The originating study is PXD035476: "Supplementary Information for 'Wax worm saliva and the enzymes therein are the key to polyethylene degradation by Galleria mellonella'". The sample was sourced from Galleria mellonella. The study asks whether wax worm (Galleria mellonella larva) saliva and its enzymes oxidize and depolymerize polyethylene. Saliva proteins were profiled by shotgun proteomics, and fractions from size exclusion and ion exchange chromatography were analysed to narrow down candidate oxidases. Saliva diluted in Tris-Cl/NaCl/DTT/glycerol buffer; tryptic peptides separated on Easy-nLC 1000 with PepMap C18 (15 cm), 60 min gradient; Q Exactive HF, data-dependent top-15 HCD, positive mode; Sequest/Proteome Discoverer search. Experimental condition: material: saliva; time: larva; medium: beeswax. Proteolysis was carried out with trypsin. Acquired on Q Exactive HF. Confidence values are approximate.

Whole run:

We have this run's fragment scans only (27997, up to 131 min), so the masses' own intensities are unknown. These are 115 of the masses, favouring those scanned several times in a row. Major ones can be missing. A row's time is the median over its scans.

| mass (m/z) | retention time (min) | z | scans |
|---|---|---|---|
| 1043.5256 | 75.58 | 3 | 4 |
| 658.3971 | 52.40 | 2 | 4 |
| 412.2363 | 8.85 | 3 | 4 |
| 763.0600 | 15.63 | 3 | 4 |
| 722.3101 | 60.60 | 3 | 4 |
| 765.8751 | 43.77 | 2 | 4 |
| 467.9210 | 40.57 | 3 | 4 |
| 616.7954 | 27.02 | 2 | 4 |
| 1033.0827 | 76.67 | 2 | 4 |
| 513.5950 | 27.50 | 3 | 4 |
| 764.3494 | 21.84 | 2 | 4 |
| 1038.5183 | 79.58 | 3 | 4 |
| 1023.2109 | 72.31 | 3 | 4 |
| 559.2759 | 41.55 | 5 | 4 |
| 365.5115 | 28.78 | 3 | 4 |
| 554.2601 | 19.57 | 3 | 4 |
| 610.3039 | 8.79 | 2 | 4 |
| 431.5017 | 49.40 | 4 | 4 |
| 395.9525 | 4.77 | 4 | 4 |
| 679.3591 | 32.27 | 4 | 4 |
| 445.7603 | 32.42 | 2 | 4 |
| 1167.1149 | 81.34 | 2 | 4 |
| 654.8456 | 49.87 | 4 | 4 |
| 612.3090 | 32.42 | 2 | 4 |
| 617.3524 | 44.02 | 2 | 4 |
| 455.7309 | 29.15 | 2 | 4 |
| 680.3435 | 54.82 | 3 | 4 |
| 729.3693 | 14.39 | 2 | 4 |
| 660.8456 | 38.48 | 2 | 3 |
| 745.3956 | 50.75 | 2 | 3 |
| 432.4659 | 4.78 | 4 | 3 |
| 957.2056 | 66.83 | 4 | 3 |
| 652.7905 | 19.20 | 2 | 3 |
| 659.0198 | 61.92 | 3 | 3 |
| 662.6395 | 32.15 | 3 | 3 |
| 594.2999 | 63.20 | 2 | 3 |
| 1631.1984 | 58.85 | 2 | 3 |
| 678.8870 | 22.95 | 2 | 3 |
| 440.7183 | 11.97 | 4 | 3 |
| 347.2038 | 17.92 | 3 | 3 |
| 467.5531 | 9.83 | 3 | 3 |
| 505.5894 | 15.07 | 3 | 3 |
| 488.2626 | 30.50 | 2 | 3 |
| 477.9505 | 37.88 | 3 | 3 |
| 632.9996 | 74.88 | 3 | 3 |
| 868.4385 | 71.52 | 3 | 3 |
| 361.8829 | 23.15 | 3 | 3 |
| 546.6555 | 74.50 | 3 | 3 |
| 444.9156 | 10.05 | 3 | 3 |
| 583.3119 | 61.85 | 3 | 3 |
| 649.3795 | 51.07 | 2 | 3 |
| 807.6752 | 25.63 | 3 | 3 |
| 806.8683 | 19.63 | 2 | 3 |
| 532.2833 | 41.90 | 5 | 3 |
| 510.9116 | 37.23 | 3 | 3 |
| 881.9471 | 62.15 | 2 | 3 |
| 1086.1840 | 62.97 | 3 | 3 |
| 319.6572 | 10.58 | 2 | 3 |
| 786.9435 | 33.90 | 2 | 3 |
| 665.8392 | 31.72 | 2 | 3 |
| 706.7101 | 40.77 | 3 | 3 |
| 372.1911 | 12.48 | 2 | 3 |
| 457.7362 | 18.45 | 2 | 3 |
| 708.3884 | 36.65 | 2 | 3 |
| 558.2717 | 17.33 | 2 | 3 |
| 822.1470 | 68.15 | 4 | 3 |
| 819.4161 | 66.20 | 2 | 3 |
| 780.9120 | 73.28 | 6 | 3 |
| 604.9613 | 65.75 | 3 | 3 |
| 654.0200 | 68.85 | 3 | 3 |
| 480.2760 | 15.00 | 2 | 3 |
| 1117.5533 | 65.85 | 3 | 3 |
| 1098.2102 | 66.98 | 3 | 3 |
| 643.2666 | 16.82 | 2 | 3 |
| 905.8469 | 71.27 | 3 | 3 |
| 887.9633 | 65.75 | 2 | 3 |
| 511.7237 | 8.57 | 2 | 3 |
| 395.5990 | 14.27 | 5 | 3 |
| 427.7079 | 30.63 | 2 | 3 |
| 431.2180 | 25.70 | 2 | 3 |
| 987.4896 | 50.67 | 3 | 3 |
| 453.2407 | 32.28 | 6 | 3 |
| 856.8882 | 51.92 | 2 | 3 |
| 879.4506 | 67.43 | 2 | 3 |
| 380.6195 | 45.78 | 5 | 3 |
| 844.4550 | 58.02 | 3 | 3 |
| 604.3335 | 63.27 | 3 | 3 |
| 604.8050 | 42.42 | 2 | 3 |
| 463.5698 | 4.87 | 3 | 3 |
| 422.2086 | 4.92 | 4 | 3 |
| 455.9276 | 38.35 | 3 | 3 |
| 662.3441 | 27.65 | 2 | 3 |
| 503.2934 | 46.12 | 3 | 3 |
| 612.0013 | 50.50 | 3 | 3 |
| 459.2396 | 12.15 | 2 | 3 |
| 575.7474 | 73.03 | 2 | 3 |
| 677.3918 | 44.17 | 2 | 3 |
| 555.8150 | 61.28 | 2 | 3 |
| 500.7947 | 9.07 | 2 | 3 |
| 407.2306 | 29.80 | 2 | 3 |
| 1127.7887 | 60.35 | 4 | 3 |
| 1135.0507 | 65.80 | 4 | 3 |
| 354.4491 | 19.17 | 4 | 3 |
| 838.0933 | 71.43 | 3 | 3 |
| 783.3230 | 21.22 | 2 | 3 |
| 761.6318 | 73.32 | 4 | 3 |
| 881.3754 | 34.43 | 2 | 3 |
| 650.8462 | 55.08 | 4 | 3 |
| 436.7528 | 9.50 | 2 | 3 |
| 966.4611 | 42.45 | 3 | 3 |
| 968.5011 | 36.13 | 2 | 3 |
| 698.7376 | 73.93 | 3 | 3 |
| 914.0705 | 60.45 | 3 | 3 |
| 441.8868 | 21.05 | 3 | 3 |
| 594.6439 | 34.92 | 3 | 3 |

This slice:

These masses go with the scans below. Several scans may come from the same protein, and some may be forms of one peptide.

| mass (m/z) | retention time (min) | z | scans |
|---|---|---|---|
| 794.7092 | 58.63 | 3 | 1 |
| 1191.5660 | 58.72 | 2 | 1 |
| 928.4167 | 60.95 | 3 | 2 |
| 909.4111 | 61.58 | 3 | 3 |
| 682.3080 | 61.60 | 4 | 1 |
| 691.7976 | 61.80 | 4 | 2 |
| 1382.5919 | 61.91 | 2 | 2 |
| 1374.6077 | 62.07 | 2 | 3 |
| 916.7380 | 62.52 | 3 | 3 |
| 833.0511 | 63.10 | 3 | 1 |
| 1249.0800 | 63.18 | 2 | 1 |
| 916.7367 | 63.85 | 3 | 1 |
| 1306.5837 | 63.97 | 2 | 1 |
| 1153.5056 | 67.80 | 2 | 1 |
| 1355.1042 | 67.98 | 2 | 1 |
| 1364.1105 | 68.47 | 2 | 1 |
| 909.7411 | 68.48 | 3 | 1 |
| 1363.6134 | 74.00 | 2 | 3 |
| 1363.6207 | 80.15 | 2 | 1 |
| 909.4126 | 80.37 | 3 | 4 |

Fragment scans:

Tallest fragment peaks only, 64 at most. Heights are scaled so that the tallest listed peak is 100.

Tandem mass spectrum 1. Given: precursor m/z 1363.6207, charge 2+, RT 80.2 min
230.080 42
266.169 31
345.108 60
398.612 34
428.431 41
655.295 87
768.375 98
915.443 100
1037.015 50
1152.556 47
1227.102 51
Fragment ions:
| m/z | ion |
|---|---|
| 655.30 | y5 |
| 768.38 | y6 |
| 915.44 | y7 |
| 230.08 | b2 |
| 345.11 | b3 |
Candidate: NDDYYLASGDNINDIQFIDTYEK [low, 60%]
From: Arylphorin (LOC113516268, Q24995), if the peptide is right

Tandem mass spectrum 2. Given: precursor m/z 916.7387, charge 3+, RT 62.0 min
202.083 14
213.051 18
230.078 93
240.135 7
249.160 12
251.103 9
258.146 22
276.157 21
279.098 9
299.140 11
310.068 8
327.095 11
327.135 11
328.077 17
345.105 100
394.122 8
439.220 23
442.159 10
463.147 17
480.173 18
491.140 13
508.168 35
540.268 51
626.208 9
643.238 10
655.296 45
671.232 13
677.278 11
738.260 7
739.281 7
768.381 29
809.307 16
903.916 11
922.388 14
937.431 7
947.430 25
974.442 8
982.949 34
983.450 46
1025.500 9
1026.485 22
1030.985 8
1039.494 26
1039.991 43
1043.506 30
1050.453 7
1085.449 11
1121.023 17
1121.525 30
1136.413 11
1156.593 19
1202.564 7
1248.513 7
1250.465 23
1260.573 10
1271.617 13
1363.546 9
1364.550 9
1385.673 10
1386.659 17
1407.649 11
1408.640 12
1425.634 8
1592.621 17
Fragment ions:
| m/z | ion |
|---|---|
| 276.16 | y2 |
| 439.22 | y3 |
| 540.27 | y4 |
| 655.30 | y5 |
| 768.38 | y6 |
| 1043.51 | y8 |
| 1156.59 | y9 |
| 1271.62 | y10 |
| 1385.67 | y11 |
| 903.92 | y15^2+ |
| 947.43 | y16^2+ |
| 982.95 | y17^2+ |
| 1039.49 | y18^2+ |
| 1121.02 | y19^2+ |
| 1202.56 | y20^2+ |
| 230.08 | b2 |
| 345.11 | b3 |
| 508.17 | b4 |
| 671.23 | b5 |
| 1136.41 | b10 |
| 1250.47 | b11 |
| 1363.55 | b12 |
| 1592.62 | b14 |
| 258.15 | y2-18 |
| 1025.50 | y8-18 |
| 1026.49 | y8-17 |
| 974.44 | y17-17^2+ |
| 1030.99 | y18-17^2+ |
| 213.05 | b2-17 |
| 327.10 | b3-18 |
| 328.08 | b3-17 |
| 491.14 | b4-17 |
| 202.08 | a2 |
| 480.17 | a4 |
| 643.24 | a5 |
| 251.10 | internal DY-28 |
| 279.10 | internal DY |
| 299.14 | internal YY-28 |
| 327.14 | internal YY |
| 442.16 | internal DYY |
| 983.45 | y17^2+ M+1 |
| 1039.99 | y18^2+ M+1 |
| 1121.53 | y19^2+ M+1 |
| 1364.55 | b12 M+1 |
Candidate: NDDYYLASGDNINDIQFIDTYEK + a sodium ion in place of a proton (+21.982 Da) (site open) [fairly high, 90%]
From: Arylphorin (LOC113516268, Q24995)

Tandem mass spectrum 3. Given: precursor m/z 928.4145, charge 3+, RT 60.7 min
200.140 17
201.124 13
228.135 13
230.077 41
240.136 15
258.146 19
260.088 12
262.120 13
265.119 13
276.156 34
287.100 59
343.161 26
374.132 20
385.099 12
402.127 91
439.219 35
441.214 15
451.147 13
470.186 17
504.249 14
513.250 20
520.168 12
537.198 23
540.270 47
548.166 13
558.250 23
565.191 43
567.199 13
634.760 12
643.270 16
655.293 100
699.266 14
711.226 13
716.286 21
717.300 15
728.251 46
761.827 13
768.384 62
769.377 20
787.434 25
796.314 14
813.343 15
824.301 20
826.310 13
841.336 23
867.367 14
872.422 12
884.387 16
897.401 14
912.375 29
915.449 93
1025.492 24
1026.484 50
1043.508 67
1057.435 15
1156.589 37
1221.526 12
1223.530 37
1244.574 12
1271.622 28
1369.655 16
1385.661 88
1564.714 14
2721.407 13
Fragment ions:
| m/z | ion |
|---|---|
| 276.16 | y2 |
| 439.22 | y3 |
| 540.27 | y4 |
| 655.29 | y5 |
| 768.38 | y6 |
| 915.45 | y7 |
| 1043.51 | y8 |
| 1156.59 | y9 |
| 1271.62 | y10 |
| 1385.66 | y11 |
| 287.10 | b2 |
| 402.13 | b3 |
| 565.19 | b4 |
| 728.25 | b5 |
| 841.34 | b6 |
| 912.38 | b7 |
| 258.15 | y2-18 |
| 262.12 | y4-17^2+ |
| 1025.49 | y8-18 |
| 1026.48 | y8-17 |
| 513.25 | y8-18^2+ |
| 385.10 | b3-17 |
| 548.17 | b4-17 |
| 711.23 | b5-17 |
| 374.13 | a3 |
| 537.20 | a4 |
| 813.34 | a6 |
| 884.39 | a7 |
| 200.14 | internal NI-28 |
| 228.14 | internal NI |
| 230.08 | internal DN |
| 260.09 | internal SGD |
| 265.12 | internal TY |
| 343.16 | internal DNI |
| 451.15 | internal D[+57.0215]DY |
| 504.25 | internal DIQF |
Candidate: ND[+57.0215]DYYLASGDNINDIQFIDTYEK [very low, 30%]; or NDD[+57.0215]YYLASGDNINDIQFIDTYEK [very low, 25%]; or [+57.0215]-NDDYYLASGDNINDIQFIDTYEK [very low, 20%]
From: Arylphorin (LOC113516268, Q24995), if the peptide is right

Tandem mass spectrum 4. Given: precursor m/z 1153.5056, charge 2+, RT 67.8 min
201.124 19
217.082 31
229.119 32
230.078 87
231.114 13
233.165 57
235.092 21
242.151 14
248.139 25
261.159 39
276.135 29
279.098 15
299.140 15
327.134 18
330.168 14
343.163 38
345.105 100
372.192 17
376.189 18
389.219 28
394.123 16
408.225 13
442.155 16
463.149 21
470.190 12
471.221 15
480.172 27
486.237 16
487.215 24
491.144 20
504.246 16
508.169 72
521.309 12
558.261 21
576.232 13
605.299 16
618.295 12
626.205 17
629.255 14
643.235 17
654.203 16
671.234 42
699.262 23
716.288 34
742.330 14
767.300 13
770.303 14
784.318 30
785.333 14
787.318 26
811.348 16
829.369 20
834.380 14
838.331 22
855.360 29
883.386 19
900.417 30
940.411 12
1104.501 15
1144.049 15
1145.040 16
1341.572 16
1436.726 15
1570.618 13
Compared with scan 2, the neutral mass is about 442.20 Da lighter. Shared peaks include scan 2's b2, b3, b4 and b5.
Fragment ions:
| m/z | ion |
|---|---|
| 235.09 | y2 |
| 230.08 | b2 |
| 345.11 | b3 |
| 508.17 | b4 |
| 671.23 | b5 |
| 784.32 | b6 |
| 855.36 | b7 |
| 1341.57 | b12 |
| 1570.62 | b14 |
| 217.08 | y2-18 |
| 330.17 | y3-18 |
| 605.30 | y5-18 |
| 834.38 | y7-17 |
| 491.14 | b4-17 |
| 654.20 | b5-17 |
| 767.30 | b6-17 |
| 838.33 | b7-17 |
| 480.17 | a4 |
| 643.24 | a5 |
| 343.16 | internal DNI |
| 376.19 | internal FID |
| 389.22 | internal IQF |
| 394.12 | internal DDY |
| 471.22 | internal NDIQ |
| 504.25 | internal DIQF |
Candidate: NDDYYLASGDNINDIQFIDT [fairly high, 90%]
From: Arylphorin (LOC113516268, Q24995)

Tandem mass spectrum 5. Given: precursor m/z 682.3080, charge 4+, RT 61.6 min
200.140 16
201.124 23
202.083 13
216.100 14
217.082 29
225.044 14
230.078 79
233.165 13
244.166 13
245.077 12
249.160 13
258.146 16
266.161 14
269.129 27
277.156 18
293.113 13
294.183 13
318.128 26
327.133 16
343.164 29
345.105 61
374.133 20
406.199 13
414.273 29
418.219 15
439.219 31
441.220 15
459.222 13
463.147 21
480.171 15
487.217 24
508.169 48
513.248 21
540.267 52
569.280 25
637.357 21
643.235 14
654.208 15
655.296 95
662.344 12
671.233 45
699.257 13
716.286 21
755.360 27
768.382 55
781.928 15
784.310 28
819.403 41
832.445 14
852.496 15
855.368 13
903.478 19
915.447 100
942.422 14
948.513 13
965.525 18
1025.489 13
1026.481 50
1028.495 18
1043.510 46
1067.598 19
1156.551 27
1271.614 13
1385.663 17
Compared with scan 2, the neutral mass is about 21.99 Da lighter. Shared peaks include that scan's b5, y3, y4, y5, y6, y8, y10 and y11. Moved by the same mass, divided by the ion's charge: scan 2's y18^2+ to 1028.50.
Fragment ions:
| m/z | ion |
|---|---|
| 439.22 | y3 |
| 540.27 | y4 |
| 655.30 | y5 |
| 768.38 | y6 |
| 915.45 | y7 |
| 1043.51 | y8 |
| 1271.61 | y10 |
| 1385.66 | y11 |
| 1028.50 | y18^2+ |
| 230.08 | b2 |
| 345.11 | b3 |
| 508.17 | b4 |
| 671.23 | b5 |
| 784.31 | b6 |
| 258.15 | y2-18 |
| 1025.49 | y8-18 |
| 1026.48 | y8-17 |
| 513.25 | y8-18^2+ |
| 654.21 | b5-17 |
| 202.08 | a2 |
| 480.17 | a4 |
| 643.24 | a5 |
| 216.10 | internal ASG |
| 217.08 | internal DT |
| 249.16 | internal YL-28 |
| 277.16 | internal YL |
| 293.11 | internal YE |
| 327.13 | internal YY |
| 343.16 | internal DNI |
| 374.13 | internal SGDN |
Candidate: NDDYYLASGDNINDIQFIDTYEK [high, 99%]
From: Arylphorin (LOC113516268, Q24995)

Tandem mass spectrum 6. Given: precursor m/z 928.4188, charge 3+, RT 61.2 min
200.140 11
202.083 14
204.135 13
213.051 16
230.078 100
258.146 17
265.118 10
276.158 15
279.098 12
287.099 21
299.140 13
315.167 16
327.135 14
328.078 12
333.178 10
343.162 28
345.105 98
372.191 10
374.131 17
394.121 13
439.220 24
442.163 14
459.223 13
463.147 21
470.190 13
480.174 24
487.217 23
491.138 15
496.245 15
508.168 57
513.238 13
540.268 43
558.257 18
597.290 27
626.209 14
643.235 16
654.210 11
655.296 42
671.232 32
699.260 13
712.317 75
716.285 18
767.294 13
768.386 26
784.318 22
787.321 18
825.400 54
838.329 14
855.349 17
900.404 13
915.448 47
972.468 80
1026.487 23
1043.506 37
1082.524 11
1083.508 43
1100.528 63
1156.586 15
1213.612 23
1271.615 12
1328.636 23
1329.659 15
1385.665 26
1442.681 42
Fragment ions: nothing assigned
Candidate: none found

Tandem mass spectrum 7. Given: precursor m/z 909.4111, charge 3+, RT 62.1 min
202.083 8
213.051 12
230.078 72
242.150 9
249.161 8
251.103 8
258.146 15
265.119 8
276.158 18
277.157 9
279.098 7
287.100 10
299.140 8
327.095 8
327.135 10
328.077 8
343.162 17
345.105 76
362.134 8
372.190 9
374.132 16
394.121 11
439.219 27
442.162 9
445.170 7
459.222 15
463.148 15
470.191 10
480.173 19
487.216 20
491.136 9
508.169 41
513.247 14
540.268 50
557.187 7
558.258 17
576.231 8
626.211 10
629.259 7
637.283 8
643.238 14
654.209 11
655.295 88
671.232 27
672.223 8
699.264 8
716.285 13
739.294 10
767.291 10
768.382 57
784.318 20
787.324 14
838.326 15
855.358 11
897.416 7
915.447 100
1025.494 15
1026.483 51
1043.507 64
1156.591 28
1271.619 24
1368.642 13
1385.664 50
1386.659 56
The same neutral mass as scan 5, at another charge. Shared peaks include scan 5's y3, y4, y5, y6, y7, y8, y10 and y11.
Fragment ions:
| m/z | ion |
|---|---|
| 276.16 | y2 |
| 439.22 | y3 |
| 540.27 | y4 |
| 655.30 | y5 |
| 768.38 | y6 |
| 915.45 | y7 |
| 1043.51 | y8 |
| 1156.59 | y9 |
| 1271.62 | y10 |
| 1385.66 | y11 |
| 230.08 | b2 |
| 345.11 | b3 |
| 508.17 | b4 |
| 671.23 | b5 |
| 784.32 | b6 |
| 855.36 | b7 |
| 258.15 | y2-18 |
| 637.28 | y5-18 |
| 1025.49 | y8-18 |
| 1026.48 | y8-17 |
| 513.25 | y8-18^2+ |
| 1368.64 | y11-17 |
| 213.05 | b2-17 |
| 327.10 | b3-18 |
| 328.08 | b3-17 |
| 654.21 | b5-17 |
| 767.29 | b6-17 |
| 838.33 | b7-17 |
| 202.08 | a2 |
| 480.17 | a4 |
| 643.24 | a5 |
| 242.15 | internal IQ |
| 249.16 | internal YL-28 |
| 251.10 | internal DY-28 |
| 265.12 | internal TY |
| 277.16 | internal YL |
| 279.10 | internal DY |
| 287.10 | internal GDN |
| 299.14 | internal YY-28 |
| 327.14 | internal YY |
| 343.16 | internal DNI |
| 374.13 | internal SGDN |
| 442.16 | internal DYY |
| 557.19 | internal DDYY |
| 1386.66 | y11 M+1 |
Candidate: NDDYYLASGDNINDIQFIDTYEK [high, 99%]
From: Arylphorin (LOC113516268, Q24995)

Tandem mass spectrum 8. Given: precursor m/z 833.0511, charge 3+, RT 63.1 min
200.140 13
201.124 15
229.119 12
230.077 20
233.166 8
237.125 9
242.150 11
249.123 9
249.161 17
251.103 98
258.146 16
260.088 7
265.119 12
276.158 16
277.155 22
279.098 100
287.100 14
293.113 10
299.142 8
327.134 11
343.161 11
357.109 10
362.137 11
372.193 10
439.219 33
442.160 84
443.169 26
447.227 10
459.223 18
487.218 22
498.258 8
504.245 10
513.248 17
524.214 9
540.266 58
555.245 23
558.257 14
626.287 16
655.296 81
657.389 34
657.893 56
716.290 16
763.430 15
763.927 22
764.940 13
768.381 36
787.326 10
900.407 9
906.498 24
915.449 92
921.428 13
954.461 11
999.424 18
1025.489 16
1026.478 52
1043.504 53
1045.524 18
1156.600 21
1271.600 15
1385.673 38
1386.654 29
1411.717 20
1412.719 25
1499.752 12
Compared with scan 5, this peptide measures about 229.07 Da lighter. Shared peaks include that scan's y3, y4, y5, y6, y7, y8, y10 and y11. Shifted by that mass: that scan's b4 to 279.10 (b2 here), b5 to 442.16 (b3 here), b6 to 555.25 (b4 here).
Fragment ions:
| m/z | ion |
|---|---|
| 276.16 | y2 |
| 439.22 | y3 |
| 540.27 | y4 |
| 655.30 | y5 |
| 768.38 | y6 |
| 915.45 | y7 |
| 1043.50 | y8 |
| 1156.60 | y9 |
| 1271.60 | y10 |
| 1385.67 | y11 |
| 279.10 | b2 |
| 442.16 | b3 |
| 555.25 | b4 |
| 626.29 | b5 |
| 999.42 | b9 |
| 258.15 | y2-18 |
| 1025.49 | y8-18 |
| 1026.48 | y8-17 |
| 513.25 | y8-18^2+ |
| 251.10 | a2 |
| 201.12 | internal DI-28 |
| 229.12 | internal DI |
| 230.08 | internal DN |
| 237.13 | internal TY-28 |
| 242.15 | internal IQ |
| 249.16 | internal YL-28 |
| 260.09 | internal SGD |
| 265.12 | internal TY |
| 277.16 | internal YL |
| 287.10 | internal GDN |
| 293.11 | internal YE |
| 299.14 | internal YY-28 |
| 327.13 | internal YY |
| 343.16 | internal DNI |
| 504.25 | internal DIQF |
Candidate: DYYLASGDNINDIQFIDTYEK [high, 99%]
From: Arylphorin (LOC113516268, Q24995)

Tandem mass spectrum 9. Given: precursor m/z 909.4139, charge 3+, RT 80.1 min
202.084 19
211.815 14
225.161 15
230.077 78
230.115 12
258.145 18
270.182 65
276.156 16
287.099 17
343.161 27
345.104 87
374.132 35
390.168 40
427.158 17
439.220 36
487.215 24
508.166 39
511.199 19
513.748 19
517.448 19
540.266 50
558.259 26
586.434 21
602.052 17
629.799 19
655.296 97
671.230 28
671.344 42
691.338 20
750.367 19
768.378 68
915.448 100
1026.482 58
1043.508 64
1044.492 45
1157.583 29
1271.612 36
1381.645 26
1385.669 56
The same precursor as scan 7, but 18 min later. Recurring here: scan 7's y3, y4, y5, y6, y7, y8, y10 and y11.
Fragment ions:
| m/z | ion |
|---|---|
| 276.16 | y2 |
| 439.22 | y3 |
| 540.27 | y4 |
| 655.30 | y5 |
| 768.38 | y6 |
| 915.45 | y7 |
| 1043.51 | y8 |
| 1271.61 | y10 |
| 1385.67 | y11 |
| 230.08 | b2 |
| 345.10 | b3 |
| 508.17 | b4 |
| 671.23 | b5 |
| 258.15 | y2-18 |
| 750.37 | y6-18 |
| 1026.48 | y8-17 |
| 513.75 | y8-17^2+ |
| 202.08 | a2 |
| 287.10 | internal GDN |
| 343.16 | internal DNI |
| 374.13 | internal SGDN |
Candidate: NDDYYLASGDNINDIQFIDTYEK [high, 99%]
From: Arylphorin (LOC113516268, Q24995)

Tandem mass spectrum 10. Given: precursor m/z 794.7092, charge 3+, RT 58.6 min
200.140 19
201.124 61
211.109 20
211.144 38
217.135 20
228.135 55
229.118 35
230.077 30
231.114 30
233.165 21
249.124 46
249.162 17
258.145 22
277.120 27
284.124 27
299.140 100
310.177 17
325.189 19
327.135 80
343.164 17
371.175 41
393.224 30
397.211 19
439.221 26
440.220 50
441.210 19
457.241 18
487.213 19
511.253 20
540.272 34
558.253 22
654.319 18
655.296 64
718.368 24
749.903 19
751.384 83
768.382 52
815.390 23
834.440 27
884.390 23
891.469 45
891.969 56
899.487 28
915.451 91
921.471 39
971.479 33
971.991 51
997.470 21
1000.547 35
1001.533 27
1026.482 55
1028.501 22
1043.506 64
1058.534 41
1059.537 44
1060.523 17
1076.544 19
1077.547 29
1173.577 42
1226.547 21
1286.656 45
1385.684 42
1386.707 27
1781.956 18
Relative to scan 8, this peptide measures about 115.03 Da lighter. The peaks in common include scan 8's y3, y4, y5, y6, y7, y8 and y11. Shifted by that mass: scan 8's b3 to 327.14 (b2 here), b4 to 440.22 (b3 here), b5 to 511.25 (b4 here), b9 to 884.39 (b8 here).
Fragment ions:
| m/z | ion |
|---|---|
| 439.22 | y3 |
| 540.27 | y4 |
| 655.30 | y5 |
| 768.38 | y6 |
| 915.45 | y7 |
| 1043.51 | y8 |
| 1385.68 | y11 |
| 1028.50 | y18^2+ |
| 327.14 | b2 |
| 440.22 | b3 |
| 511.25 | b4 |
| 884.39 | b8 |
| 997.47 | b9 |
| 1226.55 | b11 |
| 258.15 | y2-18 |
| 211.11 | y3-18^2+ |
| 1026.48 | y8-17 |
| 299.14 | a2 |
| 343.16 | internal DNI |
Candidate: YYLASGDNINDIQFIDTYEK [high, 99%]
From: Arylphorin (LOC113516268, Q24995)

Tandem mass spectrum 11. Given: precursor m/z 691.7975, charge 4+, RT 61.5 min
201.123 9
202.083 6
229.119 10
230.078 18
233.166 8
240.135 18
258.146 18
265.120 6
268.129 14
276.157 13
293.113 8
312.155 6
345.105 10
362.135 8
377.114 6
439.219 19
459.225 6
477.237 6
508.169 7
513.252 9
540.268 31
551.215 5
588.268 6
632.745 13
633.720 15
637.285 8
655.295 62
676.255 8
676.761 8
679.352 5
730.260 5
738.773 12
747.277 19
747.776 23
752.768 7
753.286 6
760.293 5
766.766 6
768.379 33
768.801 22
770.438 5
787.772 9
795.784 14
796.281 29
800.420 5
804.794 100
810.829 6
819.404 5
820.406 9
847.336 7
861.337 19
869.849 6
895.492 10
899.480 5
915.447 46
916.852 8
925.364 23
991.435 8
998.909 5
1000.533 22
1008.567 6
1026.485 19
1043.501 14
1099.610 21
Fragment ions:
| m/z | ion |
|---|---|
| 276.16 | y2 |
| 439.22 | y3 |
| 540.27 | y4 |
| 655.30 | y5 |
| 768.38 | y6 |
| 915.45 | y7 |
| 1043.50 | y8 |
| 230.08 | b2 |
| 345.11 | b3 |
| 508.17 | b4 |
| 258.15 | y2-18 |
| 637.29 | y5-18 |
| 1026.49 | y8-17 |
| 513.25 | y8-18^2+ |
| 925.36 | b8-17 |
| 202.08 | a2 |
| 477.24 | internal FIDT |
Candidate: NDDYYLASGDNINDIQFIDTYEK, carrying a calcium ion in place of two protons (+37.947 Da) at an undetermined site [low, 40%]
From: Arylphorin (LOC113516268, Q24995), if the peptide is right

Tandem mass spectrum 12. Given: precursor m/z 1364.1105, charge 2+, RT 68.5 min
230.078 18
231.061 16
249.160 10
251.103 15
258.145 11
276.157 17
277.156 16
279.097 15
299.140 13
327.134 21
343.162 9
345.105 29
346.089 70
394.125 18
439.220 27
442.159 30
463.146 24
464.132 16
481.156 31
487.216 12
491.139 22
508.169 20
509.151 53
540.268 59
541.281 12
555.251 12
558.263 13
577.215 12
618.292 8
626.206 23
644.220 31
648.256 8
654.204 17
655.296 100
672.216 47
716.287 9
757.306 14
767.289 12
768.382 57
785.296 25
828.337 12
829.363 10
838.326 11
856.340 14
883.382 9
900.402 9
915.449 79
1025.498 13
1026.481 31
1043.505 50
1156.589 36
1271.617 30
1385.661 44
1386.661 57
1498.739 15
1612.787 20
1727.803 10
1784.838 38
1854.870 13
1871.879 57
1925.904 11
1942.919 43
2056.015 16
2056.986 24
Compared with scan 9, the neutral mass is about 0.99 Da heavier. The peaks in common include scan 9's y3, y4, y5, y6, y7, y8, y10 and y11. Shifted by that mass: that scan's b2 to 231.06, b3 to 346.09, b4 to 509.15, b5 to 672.22.
Fragment ions:
| m/z | ion |
|---|---|
| 276.16 | y2 |
| 439.22 | y3 |
| 540.27 | y4 |
| 655.30 | y5 |
| 768.38 | y6 |
| 915.45 | y7 |
| 1043.51 | y8 |
| 1156.59 | y9 |
| 1271.62 | y10 |
| 1385.66 | y11 |
| 1498.74 | y12 |
| 1612.79 | y13 |
| 1727.80 | y14 |
| 1784.84 | y15 |
| 1871.88 | y16 |
| 1942.92 | y17 |
| 231.06 | b2 |
| 346.09 | b3 |
| 509.15 | b4 |
| 672.22 | b5 |
| 785.30 | b6 |
| 856.34 | b7 |
| 258.15 | y2-18 |
| 1025.50 | y8-18 |
| 1026.48 | y8-17 |
| 491.14 | b4-18 |
| 654.20 | b5-18 |
| 767.29 | b6-18 |
| 838.33 | b7-18 |
| 481.16 | a4 |
| 644.22 | a5 |
| 757.31 | a6 |
| 828.34 | a7 |
| 230.08 | internal DN |
| 249.16 | internal YL-28 |
| 251.10 | internal DY-28 |
| 277.16 | internal YL |
| 279.10 | internal DY |
| 299.14 | internal YY-28 |
| 327.13 | internal YY |
| 343.16 | internal DNI |
| 394.13 | internal DDY |
| 442.16 | internal DYY |
| 1386.66 | y11 M+1 |
Candidate: N[+0.9840]DDYYLASGDNINDIQFIDTYEK [high, 98%]
From: Arylphorin (LOC113516268, Q24995)

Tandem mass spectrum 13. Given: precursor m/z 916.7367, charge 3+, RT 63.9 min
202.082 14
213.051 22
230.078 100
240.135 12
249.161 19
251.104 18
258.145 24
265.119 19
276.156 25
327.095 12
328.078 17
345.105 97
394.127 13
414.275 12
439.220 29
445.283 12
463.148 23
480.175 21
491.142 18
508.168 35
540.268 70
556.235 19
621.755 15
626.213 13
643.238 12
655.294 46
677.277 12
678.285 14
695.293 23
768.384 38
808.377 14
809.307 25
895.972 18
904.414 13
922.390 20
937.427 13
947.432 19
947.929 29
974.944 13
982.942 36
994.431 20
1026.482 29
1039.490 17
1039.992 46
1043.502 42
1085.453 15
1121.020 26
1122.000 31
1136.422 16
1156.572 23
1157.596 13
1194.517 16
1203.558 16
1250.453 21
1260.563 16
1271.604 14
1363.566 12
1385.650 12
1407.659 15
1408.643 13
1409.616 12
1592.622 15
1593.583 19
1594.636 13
The same precursor as scan 2, but 2 min later. Shared peaks include that scan's y8, y9, y10, y11, y16^2+, y17^2+, y18^2+ and y19^2+.
Fragment ions:
| m/z | ion |
|---|---|
| 276.16 | y2 |
| 439.22 | y3 |
| 540.27 | y4 |
| 655.29 | y5 |
| 768.38 | y6 |
| 1043.50 | y8 |
| 1156.57 | y9 |
| 1271.60 | y10 |
| 1385.65 | y11 |
| 947.43 | y16^2+ |
| 982.94 | y17^2+ |
| 1039.49 | y18^2+ |
| 1121.02 | y19^2+ |
| 230.08 | b2 |
| 345.11 | b3 |
| 508.17 | b4 |
| 1136.42 | b10 |
| 1250.45 | b11 |
| 1363.57 | b12 |
| 1592.62 | b14 |
| 258.15 | y2-18 |
| 1026.48 | y8-17 |
| 213.05 | b2-17 |
| 327.10 | b3-18 |
| 328.08 | b3-17 |
| 491.14 | b4-17 |
| 202.08 | a2 |
| 480.18 | a4 |
| 265.12 | internal TY |
| 394.13 | internal DDY |
| 947.93 | y16^2+ M+1 |
Candidate: NDDYYLASGDNINDIQFIDTYEK with a sodium ion in place of a proton (+21.982 Da); the site is not settled [fairly high, 90%]
From: Arylphorin (LOC113516268, Q24995)

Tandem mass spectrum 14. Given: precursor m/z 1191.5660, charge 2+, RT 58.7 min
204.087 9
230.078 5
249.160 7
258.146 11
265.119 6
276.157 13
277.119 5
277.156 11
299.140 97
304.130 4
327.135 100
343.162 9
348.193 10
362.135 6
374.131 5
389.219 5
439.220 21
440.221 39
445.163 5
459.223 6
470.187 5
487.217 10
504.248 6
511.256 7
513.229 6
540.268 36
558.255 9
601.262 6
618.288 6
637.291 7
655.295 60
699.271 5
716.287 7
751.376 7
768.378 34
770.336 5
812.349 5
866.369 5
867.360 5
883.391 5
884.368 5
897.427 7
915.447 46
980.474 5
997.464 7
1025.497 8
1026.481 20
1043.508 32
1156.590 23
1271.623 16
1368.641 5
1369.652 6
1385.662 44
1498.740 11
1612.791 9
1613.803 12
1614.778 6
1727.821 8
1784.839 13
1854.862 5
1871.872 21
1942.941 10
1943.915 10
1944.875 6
Same neutral mass as scan 10, in a different charge state and at about the same time. Shared peaks include that scan's b9, y3, y4, y5, y6, y7, y8 and y11.
Fragment ions:
| m/z | ion |
|---|---|
| 276.16 | y2 |
| 439.22 | y3 |
| 540.27 | y4 |
| 655.30 | y5 |
| 768.38 | y6 |
| 915.45 | y7 |
| 1043.51 | y8 |
| 1156.59 | y9 |
| 1271.62 | y10 |
| 1385.66 | y11 |
| 1498.74 | y12 |
| 1612.79 | y13 |
| 1784.84 | y15 |
| 1871.87 | y16 |
| 327.14 | b2 |
| 440.22 | b3 |
| 511.26 | b4 |
| 770.34 | b7 |
| 997.46 | b9 |
| 1727.82 | b15 |
| 1943.92 | b17 |
| 258.15 | y2-18 |
| 1025.50 | y8-18 |
| 1026.48 | y8-17 |
| 1368.64 | y11-17 |
| 866.37 | b8-18 |
| 867.36 | b8-17 |
| 299.14 | a2 |
| 230.08 | internal DN |
| 249.16 | internal YL-28 |
| 265.12 | internal TY |
| 277.16 | internal YL |
| 343.16 | internal DNI |
| 348.19 | internal YLA |
| 374.13 | internal SGDN |
| 389.22 | internal IQF |
| 504.25 | internal DIQF |
| 1369.65 | y11-17 M+1 |
| 1613.80 | y13 M+1 |
Candidate: YYLASGDNINDIQFIDTYEK [high, 99%]
From: Arylphorin (LOC113516268, Q24995)

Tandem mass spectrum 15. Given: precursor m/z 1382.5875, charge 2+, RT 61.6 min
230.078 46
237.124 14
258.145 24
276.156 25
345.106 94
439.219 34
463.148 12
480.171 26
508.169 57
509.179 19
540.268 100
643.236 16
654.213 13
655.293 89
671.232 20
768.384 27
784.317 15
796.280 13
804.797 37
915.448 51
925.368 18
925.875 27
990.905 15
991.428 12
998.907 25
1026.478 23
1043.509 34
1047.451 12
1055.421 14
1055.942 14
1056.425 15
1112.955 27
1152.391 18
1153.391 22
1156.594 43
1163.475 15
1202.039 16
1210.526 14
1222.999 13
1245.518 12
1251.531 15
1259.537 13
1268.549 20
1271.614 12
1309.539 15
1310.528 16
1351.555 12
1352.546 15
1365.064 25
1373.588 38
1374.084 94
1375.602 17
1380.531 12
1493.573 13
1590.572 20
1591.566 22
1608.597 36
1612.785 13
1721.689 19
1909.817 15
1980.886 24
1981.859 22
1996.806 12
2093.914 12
Relative to scan 9, the neutral mass is about 37.94 Da heavier. The peaks in common include that scan's y2, y3, y4, y5, y6, y7, y8 and y10.
Fragment ions:
| m/z | ion |
|---|---|
| 276.16 | y2 |
| 439.22 | y3 |
| 540.27 | y4 |
| 655.29 | y5 |
| 768.38 | y6 |
| 915.45 | y7 |
| 1043.51 | y8 |
| 1156.59 | y9 |
| 1271.61 | y10 |
| 1612.79 | y13 |
| 1909.82 | y16 |
| 1980.89 | y17 |
| 2093.91 | y18 |
| 1210.53 | y20^2+ |
| 230.08 | b2 |
| 345.11 | b3 |
| 508.17 | b4 |
| 671.23 | b5 |
| 784.32 | b6 |
| 1152.39 | b10 |
| 1493.57 | b13 |
| 1608.60 | b14 |
| 1721.69 | b15 |
| 1996.81 | b17 |
| 258.15 | y2-18 |
| 1026.48 | y8-17 |
| 1202.04 | y20-17^2+ |
| 1259.54 | y21-17^2+ |
| 654.21 | b5-17 |
| 925.37 | b8-17 |
| 1590.57 | b14-18 |
| 1591.57 | b14-17 |
| 480.17 | a4 |
| 643.24 | a5 |
| 1373.59 | p-18^2+ |
| 1374.08 | p-17^2+ |
| 1153.39 | b10 M+1 |
Candidate: NDDYYLASGDNINDIQFIDTYEK with a calcium ion in place of two protons (+37.947 Da); the site is not settled [fairly high, 90%]
From: Arylphorin (LOC113516268, Q24995)

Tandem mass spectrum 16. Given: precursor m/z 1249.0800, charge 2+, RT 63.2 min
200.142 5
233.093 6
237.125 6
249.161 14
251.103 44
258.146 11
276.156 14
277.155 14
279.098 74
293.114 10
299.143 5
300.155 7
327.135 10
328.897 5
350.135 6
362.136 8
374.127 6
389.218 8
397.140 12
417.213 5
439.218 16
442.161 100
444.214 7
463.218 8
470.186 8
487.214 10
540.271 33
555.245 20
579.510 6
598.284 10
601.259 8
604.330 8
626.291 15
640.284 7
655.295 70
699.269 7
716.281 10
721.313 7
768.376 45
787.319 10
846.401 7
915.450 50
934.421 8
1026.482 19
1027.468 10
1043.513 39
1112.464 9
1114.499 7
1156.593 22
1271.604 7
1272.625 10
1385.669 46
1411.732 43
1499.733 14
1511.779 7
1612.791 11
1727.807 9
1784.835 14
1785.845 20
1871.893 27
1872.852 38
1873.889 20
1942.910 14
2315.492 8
The same neutral mass as scan 8, at another charge and at about the same time. The peaks in common include that scan's y4, y5, y6, y7, y8, y9, y10 and y11.
Fragment ions:
| m/z | ion |
|---|---|
| 276.16 | y2 |
| 439.22 | y3 |
| 540.27 | y4 |
| 655.30 | y5 |
| 768.38 | y6 |
| 915.45 | y7 |
| 1043.51 | y8 |
| 1156.59 | y9 |
| 1271.60 | y10 |
| 1385.67 | y11 |
| 1612.79 | y13 |
| 1727.81 | y14 |
| 1784.84 | y15 |
| 1871.89 | y16 |
| 1942.91 | y17 |
| 279.10 | b2 |
| 442.16 | b3 |
| 555.25 | b4 |
| 626.29 | b5 |
| 258.15 | y2-18 |
| 1026.48 | y8-17 |
| 251.10 | a2 |
| 249.16 | internal YL-28 |
| 277.16 | internal YL |
| 293.11 | internal YE |
| 327.14 | internal YY |
| 389.22 | internal IQF |
| 1785.85 | y15 M+1 |
Candidate: DYYLASGDNINDIQFIDTYEK [high, 99%]
From: Arylphorin (LOC113516268, Q24995)

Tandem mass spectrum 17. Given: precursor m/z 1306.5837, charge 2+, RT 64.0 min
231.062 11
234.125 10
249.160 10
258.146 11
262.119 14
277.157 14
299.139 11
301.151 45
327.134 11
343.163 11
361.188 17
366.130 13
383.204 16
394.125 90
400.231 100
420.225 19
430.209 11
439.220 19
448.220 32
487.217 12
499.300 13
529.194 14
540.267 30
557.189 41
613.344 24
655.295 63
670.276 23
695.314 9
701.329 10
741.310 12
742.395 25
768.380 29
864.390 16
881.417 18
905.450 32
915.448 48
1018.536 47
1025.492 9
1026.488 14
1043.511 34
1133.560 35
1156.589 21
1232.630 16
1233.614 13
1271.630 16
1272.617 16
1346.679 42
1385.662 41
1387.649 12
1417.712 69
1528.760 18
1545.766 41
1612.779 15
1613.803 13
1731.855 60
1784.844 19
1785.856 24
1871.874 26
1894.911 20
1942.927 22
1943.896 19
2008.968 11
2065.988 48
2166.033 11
Relative to scan 5, the neutral mass is about 114.05 Da lighter. The peaks in common include scan 5's y3, y4, y5, y6, y7, y8, y10 and y11. Shifted by that mass: scan 5's b3 to 231.06 (b2 here), b4 to 394.13 (b3 here), b5 to 557.19 (b4 here), b6 to 670.28 (b5 here).
Fragment ions:
| m/z | ion |
|---|---|
| 439.22 | y3 |
| 540.27 | y4 |
| 655.30 | y5 |
| 768.38 | y6 |
| 915.45 | y7 |
| 1043.51 | y8 |
| 1156.59 | y9 |
| 1271.63 | y10 |
| 1385.66 | y11 |
| 1612.78 | y13 |
| 1784.84 | y15 |
| 1871.87 | y16 |
| 1942.93 | y17 |
| 231.06 | b2 |
| 394.13 | b3 |
| 557.19 | b4 |
| 670.28 | b5 |
| 741.31 | b6 |
| 258.15 | y2-18 |
| 1025.49 | y8-18 |
| 1026.49 | y8-17 |
| 366.13 | a3 |
| 529.19 | a4 |
| 343.16 | internal DNI |
| 1785.86 | y15 M+1 |
Candidate: DDYYLASGDNINDIQFIDTYEK [fairly high, 90%]
From: Arylphorin (LOC113516268, Q24995)

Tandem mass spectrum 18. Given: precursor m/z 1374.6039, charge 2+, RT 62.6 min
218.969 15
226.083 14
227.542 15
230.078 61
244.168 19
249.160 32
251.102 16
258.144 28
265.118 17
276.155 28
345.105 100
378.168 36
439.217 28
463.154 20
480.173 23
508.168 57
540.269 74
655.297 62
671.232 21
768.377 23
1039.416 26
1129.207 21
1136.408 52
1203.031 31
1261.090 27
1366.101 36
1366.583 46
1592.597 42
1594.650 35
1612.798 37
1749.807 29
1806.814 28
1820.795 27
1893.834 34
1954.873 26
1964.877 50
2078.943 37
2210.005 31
The same neutral mass as scan 2, at another charge. The peaks in common include that scan's b5, b10, b14, y2, y3, y4, y5 and y6.
Fragment ions:
| m/z | ion |
|---|---|
| 276.16 | y2 |
| 439.22 | y3 |
| 540.27 | y4 |
| 655.30 | y5 |
| 768.38 | y6 |
| 1612.80 | y13 |
| 1749.81 | y14 |
| 1806.81 | y15 |
| 1893.83 | y16 |
| 1964.88 | y17 |
| 230.08 | b2 |
| 345.11 | b3 |
| 508.17 | b4 |
| 671.23 | b5 |
| 1136.41 | b10 |
| 1592.60 | b14 |
| 258.14 | y2-18 |
| 480.17 | a4 |
| 1366.10 | p-17^2+ |
| 265.12 | internal TY |
Candidate: NDDYYLASGDNINDIQFIDTYEK + a sodium ion in place of a proton (+21.982 Da) (site open) [fairly high, 90%]
From: Arylphorin (LOC113516268, Q24995)

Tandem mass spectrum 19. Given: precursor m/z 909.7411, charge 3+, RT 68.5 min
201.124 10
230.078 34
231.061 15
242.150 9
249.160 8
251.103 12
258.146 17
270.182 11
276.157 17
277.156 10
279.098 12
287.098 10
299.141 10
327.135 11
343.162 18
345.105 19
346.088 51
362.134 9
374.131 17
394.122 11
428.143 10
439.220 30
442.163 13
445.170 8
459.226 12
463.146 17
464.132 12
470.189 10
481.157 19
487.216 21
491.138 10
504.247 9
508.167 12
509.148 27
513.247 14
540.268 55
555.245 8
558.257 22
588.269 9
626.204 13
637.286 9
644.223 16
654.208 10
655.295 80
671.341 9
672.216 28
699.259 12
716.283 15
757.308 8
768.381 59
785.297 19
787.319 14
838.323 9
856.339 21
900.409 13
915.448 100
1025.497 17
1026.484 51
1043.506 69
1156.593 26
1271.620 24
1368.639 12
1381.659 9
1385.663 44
The same neutral mass as scan 12, at another charge and at about the same time. The peaks in common include that scan's y4, y5, y6, y7, y8, y9, y10 and y11.
Fragment ions:
| m/z | ion |
|---|---|
| 276.16 | y2 |
| 439.22 | y3 |
| 540.27 | y4 |
| 655.30 | y5 |
| 768.38 | y6 |
| 915.45 | y7 |
| 1043.51 | y8 |
| 1156.59 | y9 |
| 1271.62 | y10 |
| 1385.66 | y11 |
| 231.06 | b2 |
| 346.09 | b3 |
| 509.15 | b4 |
| 672.22 | b5 |
| 785.30 | b6 |
| 856.34 | b7 |
| 258.15 | y2-18 |
| 637.29 | y5-18 |
| 1025.50 | y8-18 |
| 1026.48 | y8-17 |
| 513.25 | y8-18^2+ |
| 1368.64 | y11-17 |
| 491.14 | b4-18 |
| 654.21 | b5-18 |
| 838.32 | b7-18 |
| 481.16 | a4 |
| 644.22 | a5 |
| 757.31 | a6 |
| 230.08 | internal DN |
| 242.15 | internal IQ |
| 249.16 | internal YL-28 |
| 251.10 | internal DY-28 |
| 277.16 | internal YL |
| 279.10 | internal DY |
| 287.10 | internal GDN |
| 299.14 | internal YY-28 |
| 327.14 | internal YY |
| 343.16 | internal DNI |
| 374.13 | internal SGDN |
| 394.12 | internal DDY |
| 442.16 | internal DYY |
| 504.25 | internal DIQF |
| 555.25 | internal DYYL |
Candidate: N[+0.9840]DDYYLASGDNINDIQFIDTYEK [fairly high, 95%]
From: Arylphorin (LOC113516268, Q24995)

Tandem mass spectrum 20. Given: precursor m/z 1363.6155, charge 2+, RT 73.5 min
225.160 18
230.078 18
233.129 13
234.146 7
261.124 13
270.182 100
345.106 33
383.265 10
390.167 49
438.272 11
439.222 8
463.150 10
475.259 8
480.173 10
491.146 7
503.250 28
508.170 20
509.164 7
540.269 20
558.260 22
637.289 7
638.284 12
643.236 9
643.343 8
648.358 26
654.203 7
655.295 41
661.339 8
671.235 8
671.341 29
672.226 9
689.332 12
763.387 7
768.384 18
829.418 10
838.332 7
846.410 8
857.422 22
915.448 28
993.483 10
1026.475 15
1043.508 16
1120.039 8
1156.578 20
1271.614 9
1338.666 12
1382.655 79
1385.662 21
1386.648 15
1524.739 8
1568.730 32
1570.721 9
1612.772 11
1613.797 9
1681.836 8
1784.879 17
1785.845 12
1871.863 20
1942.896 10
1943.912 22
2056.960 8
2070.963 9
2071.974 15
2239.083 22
The same neutral mass as scan 9, at another charge, but 7 min earlier. Recurring here: scan 9's y3, y4, y5, y6, y7, y8, y10 and y11.
Fragment ions:
| m/z | ion |
|---|---|
| 439.22 | y3 |
| 540.27 | y4 |
| 655.30 | y5 |
| 768.38 | y6 |
| 915.45 | y7 |
| 1043.51 | y8 |
| 1156.58 | y9 |
| 1271.61 | y10 |
| 1385.66 | y11 |
| 1612.77 | y13 |
| 1871.86 | y16 |
| 1942.90 | y17 |
| 230.08 | b2 |
| 345.11 | b3 |
| 508.17 | b4 |
| 671.24 | b5 |
| 637.29 | y5-18 |
| 1026.48 | y8-17 |
| 491.15 | b4-17 |
| 654.20 | b5-17 |
| 838.33 | b7-17 |
| 480.17 | a4 |
| 643.24 | a5 |
| 1943.91 | y17 M+1 |
Candidate: NDDYYLASGDNINDIQFIDTYEK [high, 99%]
From: Arylphorin (LOC113516268, Q24995)

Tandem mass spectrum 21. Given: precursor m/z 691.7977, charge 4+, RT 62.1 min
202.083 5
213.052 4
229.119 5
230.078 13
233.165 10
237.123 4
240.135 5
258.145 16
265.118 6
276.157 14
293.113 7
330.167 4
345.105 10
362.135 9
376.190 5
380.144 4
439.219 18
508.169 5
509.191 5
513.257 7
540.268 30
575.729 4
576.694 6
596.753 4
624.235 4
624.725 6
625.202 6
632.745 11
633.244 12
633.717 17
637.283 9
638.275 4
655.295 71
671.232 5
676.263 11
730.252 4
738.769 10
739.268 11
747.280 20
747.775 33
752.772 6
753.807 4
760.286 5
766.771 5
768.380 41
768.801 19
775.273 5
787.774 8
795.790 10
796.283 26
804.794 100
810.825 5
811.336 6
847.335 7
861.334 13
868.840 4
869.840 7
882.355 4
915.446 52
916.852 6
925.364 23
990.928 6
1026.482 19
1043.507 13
Same neutral mass as scan 15, in a different charge state and at about the same time. Shared peaks include scan 15's b5, y2, y3, y4, y5, y6, y7 and y8.
Fragment ions:
| m/z | ion |
|---|---|
| 276.16 | y2 |
| 439.22 | y3 |
| 540.27 | y4 |
| 655.30 | y5 |
| 768.38 | y6 |
| 915.45 | y7 |
| 1043.51 | y8 |
| 990.93 | y17^2+ |
| 230.08 | b2 |
| 345.11 | b3 |
| 508.17 | b4 |
| 671.23 | b5 |
| 258.15 | y2-18 |
| 637.28 | y5-18 |
| 1026.48 | y8-17 |
| 513.26 | y8-18^2+ |
| 213.05 | b2-17 |
| 925.36 | b8-17 |
| 202.08 | a2 |
| 229.12 | internal DI |
| 237.12 | internal TY-28 |
| 265.12 | internal TY |
| 293.11 | internal YE |
| 330.17 | internal IDT |
| 362.14 | internal DTY-18 |
| 376.19 | internal FID |
| 380.14 | internal DTY |
| 509.19 | internal DTYE |
Candidate: NDDYYLASGDNINDIQFIDTYEK and a calcium ion in place of two protons (+37.947 Da), position not fixed by the fragments [fairly high, 90%]
From: Arylphorin (LOC113516268, Q24995)

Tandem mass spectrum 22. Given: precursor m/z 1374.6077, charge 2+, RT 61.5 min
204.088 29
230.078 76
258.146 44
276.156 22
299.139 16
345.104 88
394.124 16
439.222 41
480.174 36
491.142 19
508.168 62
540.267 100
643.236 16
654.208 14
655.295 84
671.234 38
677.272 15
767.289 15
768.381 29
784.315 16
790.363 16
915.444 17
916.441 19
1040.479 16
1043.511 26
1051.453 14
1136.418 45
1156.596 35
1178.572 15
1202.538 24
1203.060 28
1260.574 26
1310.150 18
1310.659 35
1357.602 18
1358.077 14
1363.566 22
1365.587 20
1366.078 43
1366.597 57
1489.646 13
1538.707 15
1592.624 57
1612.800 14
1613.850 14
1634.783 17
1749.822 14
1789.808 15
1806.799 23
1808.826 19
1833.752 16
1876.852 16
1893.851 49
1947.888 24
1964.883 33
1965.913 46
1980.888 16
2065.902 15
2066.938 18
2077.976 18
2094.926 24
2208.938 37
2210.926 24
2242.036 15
The same neutral mass as scan 2, in a different charge state and at about the same time. Recurring here: scan 2's y2, y3, y4, y5, y6, y8, y9 and y20^2+.
Fragment ions:
| m/z | ion |
|---|---|
| 276.16 | y2 |
| 439.22 | y3 |
| 540.27 | y4 |
| 655.30 | y5 |
| 768.38 | y6 |
| 915.44 | y7 |
| 1043.51 | y8 |
| 1156.60 | y9 |
| 1612.80 | y13 |
| 1749.82 | y14 |
| 1806.80 | y15 |
| 1893.85 | y16 |
| 1964.88 | y17 |
| 2077.98 | y18 |
| 1202.54 | y20^2+ |
| 230.08 | b2 |
| 345.10 | b3 |
| 508.17 | b4 |
| 671.23 | b5 |
| 784.32 | b6 |
| 1136.42 | b10 |
| 1363.57 | b12 |
| 1592.62 | b14 |
| 1833.75 | b16 |
| 2208.94 | b19 |
| 258.15 | y2-18 |
| 1789.81 | y15-17 |
| 1876.85 | y16-17 |
| 1947.89 | y17-17 |
| 491.14 | b4-17 |
| 654.21 | b5-17 |
| 767.29 | b6-17 |
| 480.17 | a4 |
| 643.24 | a5 |
| 1365.59 | p-18^2+ |
| 1366.08 | p-17^2+ |
| 394.12 | internal DDY |
| 916.44 | y7 M+1 |
Candidate: NDDYYLASGDNINDIQFIDTYEK plus a sodium ion in place of a proton (+21.982 Da), site not determined [fairly high, 90%]
From: Arylphorin (LOC113516268, Q24995)

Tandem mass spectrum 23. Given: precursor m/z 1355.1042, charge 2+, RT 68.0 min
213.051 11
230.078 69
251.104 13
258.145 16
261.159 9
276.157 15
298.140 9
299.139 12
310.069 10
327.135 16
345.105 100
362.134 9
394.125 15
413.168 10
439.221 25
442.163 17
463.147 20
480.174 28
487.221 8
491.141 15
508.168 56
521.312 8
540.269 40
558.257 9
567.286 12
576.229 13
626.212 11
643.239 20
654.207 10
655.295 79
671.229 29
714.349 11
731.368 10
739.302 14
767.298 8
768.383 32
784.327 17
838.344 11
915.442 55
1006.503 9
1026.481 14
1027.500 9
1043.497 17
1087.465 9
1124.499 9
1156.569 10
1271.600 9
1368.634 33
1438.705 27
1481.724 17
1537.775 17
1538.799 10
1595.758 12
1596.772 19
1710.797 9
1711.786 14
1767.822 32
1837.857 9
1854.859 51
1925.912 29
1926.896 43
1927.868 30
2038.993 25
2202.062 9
Against scan 5, the neutral mass is about 17.01 Da lighter. The peaks in common include scan 5's b6, y3, y4, y5, y6, y7, y8 and y10. Moved by the same mass: that scan's y11 to 1368.63.
Fragment ions:
| m/z | ion |
|---|---|
| 276.16 | y2 |
| 439.22 | y3 |
| 540.27 | y4 |
| 655.30 | y5 |
| 768.38 | y6 |
| 915.44 | y7 |
| 1043.50 | y8 |
| 1156.57 | y9 |
| 1271.60 | y10 |
| 1368.63 | y11 |
| 1481.72 | y12 |
| 1595.76 | y13 |
| 1710.80 | y14 |
| 1767.82 | y15 |
| 1854.86 | y16 |
| 1925.91 | y17 |
| 2038.99 | y18 |
| 2202.06 | y19 |
| 230.08 | b2 |
| 345.11 | b3 |
| 508.17 | b4 |
| 671.23 | b5 |
| 784.33 | b6 |
| 258.15 | y2-18 |
| 1026.48 | y8-17 |
| 213.05 | b2-17 |
| 491.14 | b4-17 |
| 654.21 | b5-17 |
| 767.30 | b6-17 |
| 480.17 | a4 |
| 643.24 | a5 |
| 261.16 | internal FI |
| 299.14 | internal YY-28 |
| 327.14 | internal YY |
| 394.13 | internal DDY |
| 442.16 | internal DYY |
| 1596.77 | y13 M+1 |
| 1711.79 | y14 M+1 |
Candidate: NDDYYLASGDNIN[-17.0265]DIQFIDTYEK [medium, 70%]
From: Arylphorin (LOC113516268, Q24995), if the peptide is right

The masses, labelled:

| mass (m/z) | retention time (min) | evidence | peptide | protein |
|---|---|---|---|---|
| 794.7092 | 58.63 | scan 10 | YYLASGDNINDIQFIDTYEK | LOC113516268 |
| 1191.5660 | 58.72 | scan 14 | YYLASGDNINDIQFIDTYEK | LOC113516268 |
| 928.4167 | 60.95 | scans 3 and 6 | ND[+57.0215]DYYLASGDNINDIQFIDTYEK (only a guess) | LOC113516268, if the peptide is right |
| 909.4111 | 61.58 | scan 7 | NDDYYLASGDNINDIQFIDTYEK | LOC113516268 |
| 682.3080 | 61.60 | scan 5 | NDDYYLASGDNINDIQFIDTYEK | LOC113516268 |
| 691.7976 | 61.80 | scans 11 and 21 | NDDYYLASGDNINDIQFIDTYEK with a calcium ion in place of two protons (+37.947 Da); the site is not settled | LOC113516268 |
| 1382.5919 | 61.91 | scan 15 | NDDYYLASGDNINDIQFIDTYEK + a calcium ion in place of two protons (+37.947 Da) (site open) | LOC113516268 |
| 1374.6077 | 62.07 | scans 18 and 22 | NDDYYLASGDNINDIQFIDTYEK with a sodium ion in place of a proton (+21.982 Da) (unlocalised) | LOC113516268 |
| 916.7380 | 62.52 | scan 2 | NDDYYLASGDNINDIQFIDTYEK with a sodium ion in place of a proton (+21.982 Da); the site is not settled | LOC113516268 |
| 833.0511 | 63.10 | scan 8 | DYYLASGDNINDIQFIDTYEK | LOC113516268 |
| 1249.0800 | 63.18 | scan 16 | DYYLASGDNINDIQFIDTYEK | LOC113516268 |
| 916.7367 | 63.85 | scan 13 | NDDYYLASGDNINDIQFIDTYEK and a sodium ion in place of a proton (+21.982 Da), position not fixed by the fragments | LOC113516268 |
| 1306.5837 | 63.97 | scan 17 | DDYYLASGDNINDIQFIDTYEK | LOC113516268 |
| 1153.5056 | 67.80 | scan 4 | NDDYYLASGDNINDIQFIDT | LOC113516268 |
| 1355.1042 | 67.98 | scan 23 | NDDYYLASGDNIN[-17.0265]DIQFIDTYEK (uncertain) | LOC113516268, if the peptide is right |
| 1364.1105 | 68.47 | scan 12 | N[+0.9840]DDYYLASGDNINDIQFIDTYEK | LOC113516268 |
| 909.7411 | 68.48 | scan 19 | N[+0.9840]DDYYLASGDNINDIQFIDTYEK | LOC113516268 |
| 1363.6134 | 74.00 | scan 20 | NDDYYLASGDNINDIQFIDTYEK | LOC113516268 |
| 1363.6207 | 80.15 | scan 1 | NDDYYLASGDNINDIQFIDTYEK (uncertain) | LOC113516268, if the peptide is right |
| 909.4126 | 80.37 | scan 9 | NDDYYLASGDNINDIQFIDTYEK | LOC113516268 |

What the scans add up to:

- Scans 2, 4, 5, 7, 8, 9, 10, 12, 13, 14, 15, 16, 17, 18, 19, 20, 21 and 22: 5 peptides of Arylphorin (LOC113516268, Q24995). These scans cover residues 317-339 of its 702 residues. Scans 1, 3, 11 and 23 may belong here too.